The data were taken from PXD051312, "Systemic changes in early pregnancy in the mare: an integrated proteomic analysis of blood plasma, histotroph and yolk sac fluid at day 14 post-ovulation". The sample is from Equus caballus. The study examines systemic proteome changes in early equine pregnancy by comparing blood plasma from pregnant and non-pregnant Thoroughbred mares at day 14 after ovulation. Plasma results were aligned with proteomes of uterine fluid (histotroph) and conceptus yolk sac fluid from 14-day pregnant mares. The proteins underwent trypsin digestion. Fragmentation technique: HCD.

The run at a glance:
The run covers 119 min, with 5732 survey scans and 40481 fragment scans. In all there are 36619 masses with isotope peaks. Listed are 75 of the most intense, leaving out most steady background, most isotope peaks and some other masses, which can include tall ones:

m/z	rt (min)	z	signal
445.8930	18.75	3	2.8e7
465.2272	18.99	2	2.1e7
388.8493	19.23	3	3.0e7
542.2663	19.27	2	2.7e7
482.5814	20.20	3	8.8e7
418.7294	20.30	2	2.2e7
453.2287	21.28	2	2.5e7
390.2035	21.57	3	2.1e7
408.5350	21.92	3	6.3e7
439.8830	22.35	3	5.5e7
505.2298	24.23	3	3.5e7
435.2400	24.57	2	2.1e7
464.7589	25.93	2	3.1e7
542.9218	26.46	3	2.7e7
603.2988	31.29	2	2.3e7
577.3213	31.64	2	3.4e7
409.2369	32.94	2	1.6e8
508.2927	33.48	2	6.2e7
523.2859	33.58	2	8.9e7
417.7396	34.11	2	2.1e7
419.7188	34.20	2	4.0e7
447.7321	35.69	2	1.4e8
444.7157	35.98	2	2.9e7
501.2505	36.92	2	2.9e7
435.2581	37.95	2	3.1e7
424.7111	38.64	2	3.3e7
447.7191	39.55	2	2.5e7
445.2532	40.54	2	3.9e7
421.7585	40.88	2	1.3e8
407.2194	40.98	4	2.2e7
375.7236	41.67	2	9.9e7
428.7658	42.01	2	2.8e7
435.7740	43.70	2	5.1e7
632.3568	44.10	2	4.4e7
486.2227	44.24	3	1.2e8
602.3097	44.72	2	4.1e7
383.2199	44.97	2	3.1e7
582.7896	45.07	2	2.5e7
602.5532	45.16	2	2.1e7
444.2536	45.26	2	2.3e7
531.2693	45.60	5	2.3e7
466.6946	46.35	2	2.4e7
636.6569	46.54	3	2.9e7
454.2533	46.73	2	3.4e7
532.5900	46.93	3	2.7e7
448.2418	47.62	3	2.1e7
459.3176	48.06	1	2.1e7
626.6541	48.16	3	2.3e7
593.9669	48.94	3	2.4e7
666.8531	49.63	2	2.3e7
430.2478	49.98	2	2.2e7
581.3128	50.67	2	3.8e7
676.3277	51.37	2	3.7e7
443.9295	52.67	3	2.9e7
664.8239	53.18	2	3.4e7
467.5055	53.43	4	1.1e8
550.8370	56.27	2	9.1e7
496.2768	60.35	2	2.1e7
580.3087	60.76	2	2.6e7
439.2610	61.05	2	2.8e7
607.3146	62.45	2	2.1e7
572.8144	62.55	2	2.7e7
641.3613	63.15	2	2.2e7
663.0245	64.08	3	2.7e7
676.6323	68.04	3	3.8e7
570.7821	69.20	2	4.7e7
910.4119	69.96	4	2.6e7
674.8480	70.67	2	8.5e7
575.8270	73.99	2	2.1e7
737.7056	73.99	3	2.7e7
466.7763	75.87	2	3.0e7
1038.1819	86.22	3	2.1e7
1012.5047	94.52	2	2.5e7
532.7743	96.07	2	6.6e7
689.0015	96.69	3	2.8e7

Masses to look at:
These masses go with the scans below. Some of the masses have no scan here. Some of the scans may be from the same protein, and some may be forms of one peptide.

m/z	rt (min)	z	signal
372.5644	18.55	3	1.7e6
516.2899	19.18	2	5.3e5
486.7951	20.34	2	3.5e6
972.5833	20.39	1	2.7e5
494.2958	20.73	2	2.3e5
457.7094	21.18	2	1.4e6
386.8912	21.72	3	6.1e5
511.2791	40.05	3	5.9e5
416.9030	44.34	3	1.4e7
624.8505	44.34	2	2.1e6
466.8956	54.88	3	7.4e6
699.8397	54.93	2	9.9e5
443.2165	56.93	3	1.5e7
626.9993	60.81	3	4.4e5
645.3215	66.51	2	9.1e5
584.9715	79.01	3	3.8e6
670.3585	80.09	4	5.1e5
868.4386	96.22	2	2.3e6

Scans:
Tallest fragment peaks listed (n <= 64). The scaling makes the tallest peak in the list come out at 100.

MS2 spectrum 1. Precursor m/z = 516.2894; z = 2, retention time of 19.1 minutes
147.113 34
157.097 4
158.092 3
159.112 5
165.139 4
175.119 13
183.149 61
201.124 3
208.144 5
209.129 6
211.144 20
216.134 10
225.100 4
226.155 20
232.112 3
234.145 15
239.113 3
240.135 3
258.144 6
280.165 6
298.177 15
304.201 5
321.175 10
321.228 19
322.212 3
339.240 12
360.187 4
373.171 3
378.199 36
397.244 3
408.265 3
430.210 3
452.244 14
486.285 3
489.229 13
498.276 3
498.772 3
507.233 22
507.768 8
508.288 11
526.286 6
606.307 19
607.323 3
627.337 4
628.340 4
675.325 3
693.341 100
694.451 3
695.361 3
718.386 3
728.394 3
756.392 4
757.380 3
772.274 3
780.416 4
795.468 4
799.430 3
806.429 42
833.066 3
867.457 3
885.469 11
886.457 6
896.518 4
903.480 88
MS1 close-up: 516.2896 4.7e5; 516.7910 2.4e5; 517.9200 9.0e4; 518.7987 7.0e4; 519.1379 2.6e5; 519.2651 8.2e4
Possible peptides:
1. KPISVEGSSK 99%
Fragment matches: 147.11: y1; 183.15: internal PI-CO; 201.12: internal IS; 208.14: b2-H2O; 209.13: b2-NH3; 211.14: internal PI; 216.13: y2-H2O; 226.16: b2; 234.15: y2; 280.17: internal PIS-H2O; 298.18: internal PIS; 321.18: y3; 321.23: b3-H2O; 322.21: b3-NH3; 339.24: b3; 360.19: y4-H2O; 373.17: internal SVEG; 378.20: y4; 397.24: internal PISV; 408.27: b4-H2O; 452.24: y9++; 489.23: y5-H2O; 526.29: internal PISVE; 606.31: y6; 675.33: y7-H2O; 693.34: y7; 806.43: y8; 867.46: b9-H2O; 885.47: b9; 886.46: y9-NH3; 903.48: y9

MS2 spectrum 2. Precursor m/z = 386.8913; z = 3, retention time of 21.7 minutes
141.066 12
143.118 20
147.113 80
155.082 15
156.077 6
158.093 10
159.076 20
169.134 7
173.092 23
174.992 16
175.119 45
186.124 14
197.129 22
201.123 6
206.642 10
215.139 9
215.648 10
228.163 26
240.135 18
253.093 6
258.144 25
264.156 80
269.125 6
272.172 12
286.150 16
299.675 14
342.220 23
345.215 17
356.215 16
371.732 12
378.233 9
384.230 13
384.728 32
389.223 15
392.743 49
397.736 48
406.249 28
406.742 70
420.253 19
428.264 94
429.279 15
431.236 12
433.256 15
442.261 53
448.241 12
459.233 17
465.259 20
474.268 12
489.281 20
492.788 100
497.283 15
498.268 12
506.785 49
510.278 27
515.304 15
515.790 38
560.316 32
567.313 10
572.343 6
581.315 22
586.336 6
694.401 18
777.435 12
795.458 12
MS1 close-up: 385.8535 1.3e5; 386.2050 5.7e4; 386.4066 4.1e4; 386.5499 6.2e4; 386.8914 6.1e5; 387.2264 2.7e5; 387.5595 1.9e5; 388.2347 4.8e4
Possible peptides:
1. RVRDALTAEK 99%
Fragment matches: 147.11: y1; 206.64: b3++; 258.14: y2-H2O; 264.16: b4++; 299.68: b5++; 356.22: b6++; 397.74: b7-H2O++; 406.74: b7++; 433.26: b8-H2O++; 442.26: b8++; 448.24: y4; 498.27: b9-NH3++; 506.79: b9++; 510.28: b4-NH3; 581.32: b5-NH3; 694.40: b6-NH3

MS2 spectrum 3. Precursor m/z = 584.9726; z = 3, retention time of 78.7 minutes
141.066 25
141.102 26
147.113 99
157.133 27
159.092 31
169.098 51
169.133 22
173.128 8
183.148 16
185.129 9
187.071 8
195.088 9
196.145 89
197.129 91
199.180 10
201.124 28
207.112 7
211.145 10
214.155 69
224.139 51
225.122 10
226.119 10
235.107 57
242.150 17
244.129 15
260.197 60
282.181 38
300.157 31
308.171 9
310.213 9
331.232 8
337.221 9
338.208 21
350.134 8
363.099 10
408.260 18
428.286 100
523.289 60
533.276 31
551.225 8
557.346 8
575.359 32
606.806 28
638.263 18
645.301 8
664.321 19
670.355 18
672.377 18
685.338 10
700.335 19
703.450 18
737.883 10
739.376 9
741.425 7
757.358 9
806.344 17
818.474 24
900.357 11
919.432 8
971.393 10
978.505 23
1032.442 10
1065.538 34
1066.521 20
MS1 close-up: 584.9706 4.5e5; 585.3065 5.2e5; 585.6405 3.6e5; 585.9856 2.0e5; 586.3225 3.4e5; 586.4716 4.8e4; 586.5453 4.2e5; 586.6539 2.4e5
Possible peptides:
1. QLLADFSC[+57.0215]DKFPAIK 99%
Fragment matches: 141.10: internal PA-CO; 147.11: y1; 157.13: internal LA-CO; 169.10: internal PA; 185.13: internal LA; 187.07: internal AD; 207.11: internal FS-CO; 214.16: a2; 224.14: b2-H2O; 225.12: b2-NH3; 235.11: internal FS; 242.15: b2; 244.13: internal DK; 260.20: y2; 282.18: internal PAI; 300.16: internal LAD; 331.23: y3; 337.22: b3-H2O; 338.21: b3-NH3; 350.13: internal DFS; 363.10: internal SC[+57.0215]D; 408.26: b4-H2O; 428.29: y4; 523.29: b5-H2O; 533.28: y9++; 551.23: internal C[+57.0215]DKF; 575.36: y5; 606.81: y10++; 664.32: y11++; 670.36: b6-H2O; 703.45: y6; 818.47: y7; 978.51: y8; 1032.44: b9-H2O; 1065.54: y9

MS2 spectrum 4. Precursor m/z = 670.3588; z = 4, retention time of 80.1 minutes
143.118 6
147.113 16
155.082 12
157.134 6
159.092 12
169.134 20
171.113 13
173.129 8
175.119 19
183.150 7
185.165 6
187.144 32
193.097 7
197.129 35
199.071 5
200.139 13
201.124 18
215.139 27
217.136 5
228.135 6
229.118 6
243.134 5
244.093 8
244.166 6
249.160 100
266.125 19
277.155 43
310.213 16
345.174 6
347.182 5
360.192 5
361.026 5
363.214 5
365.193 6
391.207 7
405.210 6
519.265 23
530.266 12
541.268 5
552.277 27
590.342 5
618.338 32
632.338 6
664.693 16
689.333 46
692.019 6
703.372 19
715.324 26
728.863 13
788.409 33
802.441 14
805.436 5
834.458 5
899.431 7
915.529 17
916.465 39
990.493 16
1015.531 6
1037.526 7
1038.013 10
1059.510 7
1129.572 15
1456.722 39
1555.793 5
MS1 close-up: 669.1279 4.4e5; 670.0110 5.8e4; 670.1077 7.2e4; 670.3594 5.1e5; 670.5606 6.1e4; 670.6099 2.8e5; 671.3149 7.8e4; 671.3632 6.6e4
Possible peptides:
1. IYITLPGVHQVPTENVQVHFTER as its M+1 isotope 99%
Fragment matches: 155.08: internal PG; 169.13: internal VP-CO; 175.12: y1; 187.14: internal IT-CO; 197.13: internal VP; 200.14: internal QV-CO; 215.14: internal IT; 228.14: internal QV; 244.09: internal EN; 249.16: a2; 266.13: internal HQ; 277.16: b2; 345.17: y5++; 365.19: internal VHQ; 391.21: internal PGVH; 405.21: y3; 519.27: y13+++; 552.28: y4; 618.34: internal PGVHQV; 689.33: y5; 692.02: y18+++; 728.86: y12++; 788.41: y6; 899.43: y7-NH3; 916.47: y7; 1015.53: y8; 1037.53: y18++; 1129.57: y9; 1456.72: y12; 1555.79: y13

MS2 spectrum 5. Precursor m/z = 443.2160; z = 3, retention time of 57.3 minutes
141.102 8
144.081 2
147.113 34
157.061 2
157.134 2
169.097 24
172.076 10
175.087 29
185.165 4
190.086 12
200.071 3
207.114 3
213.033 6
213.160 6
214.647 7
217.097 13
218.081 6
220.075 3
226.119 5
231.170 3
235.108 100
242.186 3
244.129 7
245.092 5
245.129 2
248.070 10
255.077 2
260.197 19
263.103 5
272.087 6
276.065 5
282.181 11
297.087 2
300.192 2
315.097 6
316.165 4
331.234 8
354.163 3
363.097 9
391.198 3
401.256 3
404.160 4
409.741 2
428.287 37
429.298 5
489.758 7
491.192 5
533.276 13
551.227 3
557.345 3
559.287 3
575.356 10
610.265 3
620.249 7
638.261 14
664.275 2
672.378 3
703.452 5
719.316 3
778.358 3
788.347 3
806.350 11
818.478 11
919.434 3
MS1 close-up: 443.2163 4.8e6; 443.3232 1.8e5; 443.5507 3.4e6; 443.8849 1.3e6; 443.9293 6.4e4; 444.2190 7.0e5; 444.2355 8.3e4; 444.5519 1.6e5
Compared with scan 3, this peptide measures about 425.27 Da lighter. Shared peaks include scan 3's y1, y2, y3, y4, y5, y6, y7 and y9++.
Possible peptides:
1. DFSC[+57.0215]DKFPAIK 99%
Fragment matches: 141.10: internal PA-CO; 147.11: y1; 169.10: internal PA; 214.65: y4++; 220.08: internal SC[+57.0215]-CO; 235.11: a2; 242.19: y2-H2O; 244.13: internal DK; 245.09: b2-H2O; 245.13: internal FP; 248.07: internal SC[+57.0215]; 260.20: y2; 263.10: b2; 276.07: internal C[+57.0215]D; 282.18: internal PAI; 316.17: internal FPA; 331.23: y3; 363.10: internal SC[+57.0215]D; 391.20: internal DKF; 404.16: internal C[+57.0215]DK; 409.74: y7++; 428.29: y4; 489.76: y8++; 491.19: internal SC[+57.0215]DK; 533.28: y9++; 551.23: internal C[+57.0215]DKF; 575.36: y5; 703.45: y6; 818.48: y7

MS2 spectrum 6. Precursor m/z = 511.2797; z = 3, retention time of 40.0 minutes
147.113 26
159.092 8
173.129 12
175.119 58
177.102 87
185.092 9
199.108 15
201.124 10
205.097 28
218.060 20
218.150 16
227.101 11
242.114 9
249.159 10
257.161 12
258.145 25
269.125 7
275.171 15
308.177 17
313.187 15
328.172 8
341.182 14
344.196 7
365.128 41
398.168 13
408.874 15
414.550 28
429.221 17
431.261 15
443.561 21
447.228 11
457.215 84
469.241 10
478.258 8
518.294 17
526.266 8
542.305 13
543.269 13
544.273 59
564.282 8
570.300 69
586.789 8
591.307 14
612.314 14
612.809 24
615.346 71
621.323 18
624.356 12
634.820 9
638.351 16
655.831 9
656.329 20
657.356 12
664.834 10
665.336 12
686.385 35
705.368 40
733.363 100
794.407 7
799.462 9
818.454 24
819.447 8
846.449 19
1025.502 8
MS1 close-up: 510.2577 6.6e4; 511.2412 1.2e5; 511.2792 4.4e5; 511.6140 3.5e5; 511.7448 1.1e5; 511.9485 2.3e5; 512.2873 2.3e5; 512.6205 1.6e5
Possible peptides:
1. RGNEIYIAPSGVQK 99%
Fragment matches: 147.11: y1; 242.11: internal PSG; 257.16: y2-H2O; 258.15: y2-NH3; 275.17: y2; 308.18: y6++; 328.17: b3; 341.18: internal PSGV; 429.22: a4; 431.26: y4; 457.22: b4; 469.24: internal PSGVQ; 518.29: y5; 542.31: a5; 570.30: b5; 615.35: y6; 686.39: y7; 705.37: a6; 733.36: b6; 799.46: y8; 818.45: a7; 846.45: b7

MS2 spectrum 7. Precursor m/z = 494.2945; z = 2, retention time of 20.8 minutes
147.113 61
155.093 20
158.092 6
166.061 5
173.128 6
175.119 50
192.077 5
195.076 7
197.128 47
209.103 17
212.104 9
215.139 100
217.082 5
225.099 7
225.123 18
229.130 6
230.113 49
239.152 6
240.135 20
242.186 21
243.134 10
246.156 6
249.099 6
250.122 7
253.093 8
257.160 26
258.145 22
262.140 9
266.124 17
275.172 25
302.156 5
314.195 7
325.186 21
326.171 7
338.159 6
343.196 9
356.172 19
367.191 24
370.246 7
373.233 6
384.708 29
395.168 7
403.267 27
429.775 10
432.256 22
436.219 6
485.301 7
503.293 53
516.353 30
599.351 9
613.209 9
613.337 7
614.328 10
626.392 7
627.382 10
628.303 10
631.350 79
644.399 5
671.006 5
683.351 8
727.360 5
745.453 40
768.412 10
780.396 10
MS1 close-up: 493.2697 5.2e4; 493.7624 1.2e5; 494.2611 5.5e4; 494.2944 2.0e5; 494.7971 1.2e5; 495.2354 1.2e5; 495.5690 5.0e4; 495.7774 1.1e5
Possible peptides:
1. ELTQIKQK 99%
Fragment matches: 147.11: y1; 215.14: a2; 225.12: b2-H2O; 243.13: b2; 257.16: y2-H2O; 258.15: y2-NH3; 275.17: y2; 314.20: y5-NH3++; 325.19: internal LTQ-H2O; 326.17: b3-H2O; 343.20: internal LTQ; 370.25: internal QIK; 373.23: y6++; 403.27: y3; 429.78: y7++; 516.35: y4; 627.38: y5-NH3; 745.45: y6

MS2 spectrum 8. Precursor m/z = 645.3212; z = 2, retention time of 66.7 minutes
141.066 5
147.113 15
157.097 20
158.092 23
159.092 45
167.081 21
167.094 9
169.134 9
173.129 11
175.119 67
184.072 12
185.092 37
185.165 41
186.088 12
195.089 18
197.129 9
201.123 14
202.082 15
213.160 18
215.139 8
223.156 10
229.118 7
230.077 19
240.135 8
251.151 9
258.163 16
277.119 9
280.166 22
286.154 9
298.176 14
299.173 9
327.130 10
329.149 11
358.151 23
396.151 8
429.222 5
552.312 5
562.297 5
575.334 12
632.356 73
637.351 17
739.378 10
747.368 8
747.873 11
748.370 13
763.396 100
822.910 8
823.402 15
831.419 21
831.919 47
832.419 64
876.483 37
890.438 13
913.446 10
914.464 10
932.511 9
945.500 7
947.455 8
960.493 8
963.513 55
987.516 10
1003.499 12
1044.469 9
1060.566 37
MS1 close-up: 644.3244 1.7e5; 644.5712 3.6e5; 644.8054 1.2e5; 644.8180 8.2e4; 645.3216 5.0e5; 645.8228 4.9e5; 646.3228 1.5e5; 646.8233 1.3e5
Possible peptides:
1. NDPSIMGGMIVR 99%
Fragment matches: 158.09: y1-NH3; 175.12: y1; 202.08: a2; 230.08: b2; 280.17: internal PSI-H2O; 298.18: internal PSI; 327.13: b3; 396.15: b4-H2O; 575.33: y5; 632.36: y6; 763.40: y7; 876.48: y8; 945.50: y9-H2O; 963.51: y9; 1060.57: y10

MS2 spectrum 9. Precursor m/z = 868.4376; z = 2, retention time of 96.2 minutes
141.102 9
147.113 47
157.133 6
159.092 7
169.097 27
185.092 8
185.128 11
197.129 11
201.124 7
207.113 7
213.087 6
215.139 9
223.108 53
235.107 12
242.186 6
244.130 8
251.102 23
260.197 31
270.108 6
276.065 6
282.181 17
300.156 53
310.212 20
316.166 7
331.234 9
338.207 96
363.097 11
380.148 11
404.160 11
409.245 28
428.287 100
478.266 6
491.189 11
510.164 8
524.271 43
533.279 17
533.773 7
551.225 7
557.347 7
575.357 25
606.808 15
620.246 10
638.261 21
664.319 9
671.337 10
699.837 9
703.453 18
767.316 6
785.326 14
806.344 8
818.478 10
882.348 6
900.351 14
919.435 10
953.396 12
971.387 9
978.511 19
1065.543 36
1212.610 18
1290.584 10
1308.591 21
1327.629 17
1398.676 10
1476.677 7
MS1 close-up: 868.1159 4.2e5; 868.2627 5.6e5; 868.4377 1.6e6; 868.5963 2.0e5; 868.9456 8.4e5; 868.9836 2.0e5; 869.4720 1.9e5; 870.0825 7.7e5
Relative to scan 3, the neutral mass is about 17.04 Da lighter. Recurring here: that scan's y5, y6, y7, y8, y9, y9++, y10++ and y11++.
Possible peptides:
1. [-17.0265]-QLLADFSC[+57.0215]DKFPAIK 99%
Fragment matches: 141.10: internal PA-CO; 147.11: y1; 157.13: internal LA-CO; 169.10: internal PA; 185.13: internal LA; 197.13: a2; 207.11: b2-H2O; 235.11: internal FS; 242.19: y2-H2O; 244.13: internal DK; 260.20: y2; 276.07: internal C[+57.0215]D; 282.18: internal PAI; 300.16: internal LAD; 310.21: a3; 316.17: internal FPA; 331.23: y3; 338.21: b3; 363.10: internal SC[+57.0215]D; 404.16: internal C[+57.0215]DK; 409.25: b4; 428.29: y4; 491.19: internal SC[+57.0215]DK; 510.16: internal DFSC[+57.0215]; 524.27: b5; 533.28: y9++; 551.23: internal C[+57.0215]DKF; 575.36: y5; 606.81: y10++; 664.32: y11++; 671.34: b6; 699.84: y12++; 703.45: y6; 818.48: y7; 978.51: y8; 1065.54: y9; 1212.61: y10; 1290.58: b11-H2O; 1308.59: b11; 1327.63: y11; 1398.68: y12; 1476.68: b13

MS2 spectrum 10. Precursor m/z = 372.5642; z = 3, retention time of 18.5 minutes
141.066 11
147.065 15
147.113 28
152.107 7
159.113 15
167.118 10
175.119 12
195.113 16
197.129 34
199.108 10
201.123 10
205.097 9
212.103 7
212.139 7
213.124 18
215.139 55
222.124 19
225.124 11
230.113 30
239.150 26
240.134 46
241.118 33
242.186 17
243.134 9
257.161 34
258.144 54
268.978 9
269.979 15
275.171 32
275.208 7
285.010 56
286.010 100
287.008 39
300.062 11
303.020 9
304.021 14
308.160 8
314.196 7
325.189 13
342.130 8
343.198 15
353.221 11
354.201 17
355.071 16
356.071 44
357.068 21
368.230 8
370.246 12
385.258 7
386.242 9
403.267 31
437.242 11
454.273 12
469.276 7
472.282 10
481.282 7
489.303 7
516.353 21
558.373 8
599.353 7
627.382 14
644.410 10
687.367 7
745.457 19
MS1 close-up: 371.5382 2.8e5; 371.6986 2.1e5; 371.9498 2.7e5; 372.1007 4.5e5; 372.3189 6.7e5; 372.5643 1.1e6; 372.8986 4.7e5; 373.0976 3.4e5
Relative to scan 7, this peptide measures about 128.10 Da heavier. Shared peaks include that scan's y1, y2, y3, y4 and y6.
Possible peptides:
1. KELTQIKQK 99%
Fragment matches: 147.11: y1; 240.13: b2-H2O; 241.12: b2-NH3; 257.16: y2-H2O; 258.14: b2; 275.17: y2; 314.20: y5-NH3++; 325.19: internal LTQ-H2O; 343.20: internal LTQ; 353.22: b3-H2O; 354.20: b3-NH3; 370.25: internal QIK; 385.26: y3-H2O; 386.24: y3-NH3; 403.27: y3; 516.35: y4; 627.38: y5-NH3; 644.41: y5; 745.46: y6

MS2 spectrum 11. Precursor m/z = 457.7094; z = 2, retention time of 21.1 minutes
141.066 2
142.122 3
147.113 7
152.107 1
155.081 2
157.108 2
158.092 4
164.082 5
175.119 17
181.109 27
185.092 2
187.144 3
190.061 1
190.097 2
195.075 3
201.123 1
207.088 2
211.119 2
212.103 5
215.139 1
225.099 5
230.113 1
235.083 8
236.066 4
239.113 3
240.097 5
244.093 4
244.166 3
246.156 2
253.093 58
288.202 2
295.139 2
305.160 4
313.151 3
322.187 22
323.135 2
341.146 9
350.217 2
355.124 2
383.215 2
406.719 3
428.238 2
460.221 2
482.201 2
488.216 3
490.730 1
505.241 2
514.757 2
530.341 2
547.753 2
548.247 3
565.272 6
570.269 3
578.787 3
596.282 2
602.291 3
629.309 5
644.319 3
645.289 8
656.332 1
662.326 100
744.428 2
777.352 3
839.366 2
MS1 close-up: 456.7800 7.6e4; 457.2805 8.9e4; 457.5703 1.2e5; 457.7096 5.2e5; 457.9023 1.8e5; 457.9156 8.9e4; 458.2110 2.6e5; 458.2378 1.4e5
Possible peptides:
1. DHPQDFR 95%
Fragment matches: 157.11: y1-H2O; 158.09: y1-NH3; 175.12: y1; 225.10: a2; 235.08: b2-H2O; 244.09: internal QD; 253.09: b2; 305.16: y2-NH3; 322.19: y2; 341.15: internal PQD; 488.22: internal PQDF; 548.25: y4-NH3; 565.27: y4; 644.32: y5-H2O; 662.33: y5

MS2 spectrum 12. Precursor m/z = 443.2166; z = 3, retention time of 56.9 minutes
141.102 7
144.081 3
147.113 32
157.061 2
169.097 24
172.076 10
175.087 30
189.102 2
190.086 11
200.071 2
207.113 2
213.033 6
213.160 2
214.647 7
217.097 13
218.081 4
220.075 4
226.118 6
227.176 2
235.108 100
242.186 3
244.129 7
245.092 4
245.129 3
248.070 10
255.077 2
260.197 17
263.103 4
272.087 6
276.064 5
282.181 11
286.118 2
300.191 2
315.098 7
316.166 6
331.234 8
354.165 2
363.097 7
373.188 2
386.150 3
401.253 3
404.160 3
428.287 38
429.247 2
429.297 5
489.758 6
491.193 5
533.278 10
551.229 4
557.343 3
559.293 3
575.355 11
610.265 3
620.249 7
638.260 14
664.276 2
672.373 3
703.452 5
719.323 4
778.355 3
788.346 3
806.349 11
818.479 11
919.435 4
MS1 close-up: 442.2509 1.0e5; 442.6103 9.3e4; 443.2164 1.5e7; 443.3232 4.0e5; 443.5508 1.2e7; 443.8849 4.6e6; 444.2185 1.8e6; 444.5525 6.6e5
Same precursor as scan 5 and at about the same time. Shared peaks include scan 5's y3, y4, y4++, y5, y6, y7, y8++ and y9++.
Possible peptides:
1. DFSC[+57.0215]DKFPAIK 99%
Fragment matches: 141.10: internal PA-CO; 147.11: y1; 169.10: internal PA; 214.65: y4++; 220.08: internal SC[+57.0215]-CO; 235.11: a2; 242.19: y2-H2O; 244.13: internal DK; 245.09: b2-H2O; 245.13: internal FP; 248.07: internal SC[+57.0215]; 260.20: y2; 263.10: b2; 276.06: internal C[+57.0215]D; 282.18: internal PAI; 316.17: internal FPA; 331.23: y3; 363.10: internal SC[+57.0215]D; 404.16: internal C[+57.0215]DK; 428.29: y4; 429.25: internal FPAI; 489.76: y8++; 491.19: internal SC[+57.0215]DK; 533.28: y9++; 551.23: internal C[+57.0215]DKF; 575.36: y5; 703.45: y6; 818.48: y7

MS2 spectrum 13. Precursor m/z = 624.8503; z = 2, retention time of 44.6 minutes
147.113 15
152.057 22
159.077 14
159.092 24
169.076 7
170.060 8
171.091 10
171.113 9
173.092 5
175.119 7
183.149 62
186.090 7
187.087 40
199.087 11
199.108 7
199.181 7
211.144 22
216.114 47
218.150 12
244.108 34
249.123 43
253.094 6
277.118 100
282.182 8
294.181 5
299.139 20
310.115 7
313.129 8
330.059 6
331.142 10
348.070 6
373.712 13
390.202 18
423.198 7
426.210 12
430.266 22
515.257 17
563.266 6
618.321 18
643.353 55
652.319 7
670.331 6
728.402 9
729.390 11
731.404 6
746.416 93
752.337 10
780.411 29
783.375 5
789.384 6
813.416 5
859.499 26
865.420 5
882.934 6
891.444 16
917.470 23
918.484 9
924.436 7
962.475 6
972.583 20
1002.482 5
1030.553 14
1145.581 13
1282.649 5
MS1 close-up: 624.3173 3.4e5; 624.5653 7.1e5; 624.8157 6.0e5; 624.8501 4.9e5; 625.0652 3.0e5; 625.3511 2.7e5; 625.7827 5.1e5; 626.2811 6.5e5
Possible peptides:
1. FEILPTRSGTK 90%
Fragment matches: 147.11: y1; 249.12: a2; 277.12: b2; 373.71: y7++; 390.20: b3; 728.40: y7-H2O; 729.39: y7-NH3; 746.42: y7; 859.50: y8; 972.58: y9

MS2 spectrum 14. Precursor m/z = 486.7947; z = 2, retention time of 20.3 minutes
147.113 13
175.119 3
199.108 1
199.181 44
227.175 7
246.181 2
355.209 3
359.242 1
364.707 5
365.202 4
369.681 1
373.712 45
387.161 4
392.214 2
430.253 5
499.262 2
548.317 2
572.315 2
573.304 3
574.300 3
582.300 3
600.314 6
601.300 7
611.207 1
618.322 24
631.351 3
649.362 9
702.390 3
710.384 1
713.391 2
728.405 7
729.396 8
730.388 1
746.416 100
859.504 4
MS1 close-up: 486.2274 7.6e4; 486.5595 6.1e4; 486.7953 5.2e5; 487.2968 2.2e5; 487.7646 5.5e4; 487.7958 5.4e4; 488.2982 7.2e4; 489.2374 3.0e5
Compared with scan 13, this peptide measures about 276.11 Da lighter. Shared peaks include scan 13's y1, y7, y7++ and y8.
Possible peptides:
1. ILPTRSGTK 99%
Fragment matches: 147.11: y1; 199.11: internal PT; 199.18: a2; 227.18: b2; 355.21: internal PTR; 364.71: y7-H2O++; 365.20: y7-NH3++; 373.71: y7++; 392.21: y4; 430.25: y8++; 499.26: internal PTRSG; 548.32: y5; 600.31: internal PTRSGT; 631.35: y6-H2O; 649.36: y6; 728.41: y7-H2O; 729.40: y7-NH3; 746.42: y7; 859.50: y8

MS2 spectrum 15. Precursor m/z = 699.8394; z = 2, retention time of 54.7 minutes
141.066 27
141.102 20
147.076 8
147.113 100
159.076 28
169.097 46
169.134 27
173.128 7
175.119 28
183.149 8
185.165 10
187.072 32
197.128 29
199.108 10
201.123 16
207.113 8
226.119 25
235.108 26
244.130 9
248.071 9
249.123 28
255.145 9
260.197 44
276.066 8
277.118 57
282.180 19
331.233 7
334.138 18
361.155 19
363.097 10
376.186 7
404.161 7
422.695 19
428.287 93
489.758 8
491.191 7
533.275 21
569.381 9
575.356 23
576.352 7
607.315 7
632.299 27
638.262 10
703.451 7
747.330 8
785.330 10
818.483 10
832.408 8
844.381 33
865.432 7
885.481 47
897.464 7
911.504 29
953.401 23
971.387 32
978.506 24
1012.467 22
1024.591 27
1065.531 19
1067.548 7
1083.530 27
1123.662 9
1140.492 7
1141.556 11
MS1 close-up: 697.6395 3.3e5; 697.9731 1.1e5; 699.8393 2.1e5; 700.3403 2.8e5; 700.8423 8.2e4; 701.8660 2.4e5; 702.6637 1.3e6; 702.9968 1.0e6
Against scan 12, the neutral mass is about 71.04 Da heavier. Recurring here: scan 12's y2, y3, y4, y5, y6, y7, y8++ and y9++. Shifted by that mass: scan 12's b2 to 334.14 (b3 here).
Possible peptides:
1. ADFSC[+57.0215]DKFPAIK 99%
Fragment matches: 147.11: y1; 159.08: a2; 187.07: b2; 260.20: y2; 282.18: internal PAI; 331.23: y3; 334.14: b3; 363.10: internal SC[+57.0215]D; 404.16: internal C[+57.0215]DK; 428.29: y4; 489.76: y8++; 491.19: internal SC[+57.0215]DK; 533.28: y9++; 575.36: y5; 703.45: y6; 818.48: y7; 971.39: b8; 978.51: y8

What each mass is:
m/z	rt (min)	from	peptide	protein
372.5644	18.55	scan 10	KELTQIKQK	HNRNPC
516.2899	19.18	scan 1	KPISVEGSSK	CACYBP
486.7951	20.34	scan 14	ILPTRSGTK	TGM3
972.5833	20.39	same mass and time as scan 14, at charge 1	ILPTRSGTK	TGM3
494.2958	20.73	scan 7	ELTQIKQK	HNRNPC
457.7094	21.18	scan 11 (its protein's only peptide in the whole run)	DHPQDFR	RGL3 (rests on one peptide)
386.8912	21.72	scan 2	RVRDALTAEK	CACYBP
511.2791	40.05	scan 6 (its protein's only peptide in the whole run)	RGNEIYIAPSGVQK	APIP (rests on one peptide)
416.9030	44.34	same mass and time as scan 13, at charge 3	FEILPTRSGTK	TGM3
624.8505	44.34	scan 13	FEILPTRSGTK	TGM3
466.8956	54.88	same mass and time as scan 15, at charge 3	ADFSC[+57.0215]DKFPAIK	TGM3
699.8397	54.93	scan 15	ADFSC[+57.0215]DKFPAIK	TGM3
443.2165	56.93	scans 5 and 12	DFSC[+57.0215]DKFPAIK	TGM3
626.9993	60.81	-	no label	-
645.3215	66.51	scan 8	NDPSIMGGMIVR	ATP5PO
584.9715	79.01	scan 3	QLLADFSC[+57.0215]DKFPAIK	TGM3
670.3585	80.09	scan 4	IYITLPGVHQVPTENVQVHFTER as its M+1 isotope	CACYBP
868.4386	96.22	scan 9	[-17.0265]-QLLADFSC[+57.0215]DKFPAIK	TGM3

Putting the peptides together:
- Scans 1, 2 and 4: 3 peptides of Calcyclin-binding protein (CACYBP, A0A9L0SIR0). These scans cover residues 26-35, 91-113 and 136-145 of its 230 residues.
- Scans 3, 5, 9, 12, 13, 14 and 15: 5 peptides of protein-glutamine gamma-glutamyltransferase (TGM3, F6YMM5). These scans cover residues 660-685 of its 694 residues.
- Scans 7 and 10: 2 peptides of Heterogeneous nuclear ribonucleoprotein C (HNRNPC, F6SNV2). These scans cover residues 199-207 of its 307 residues.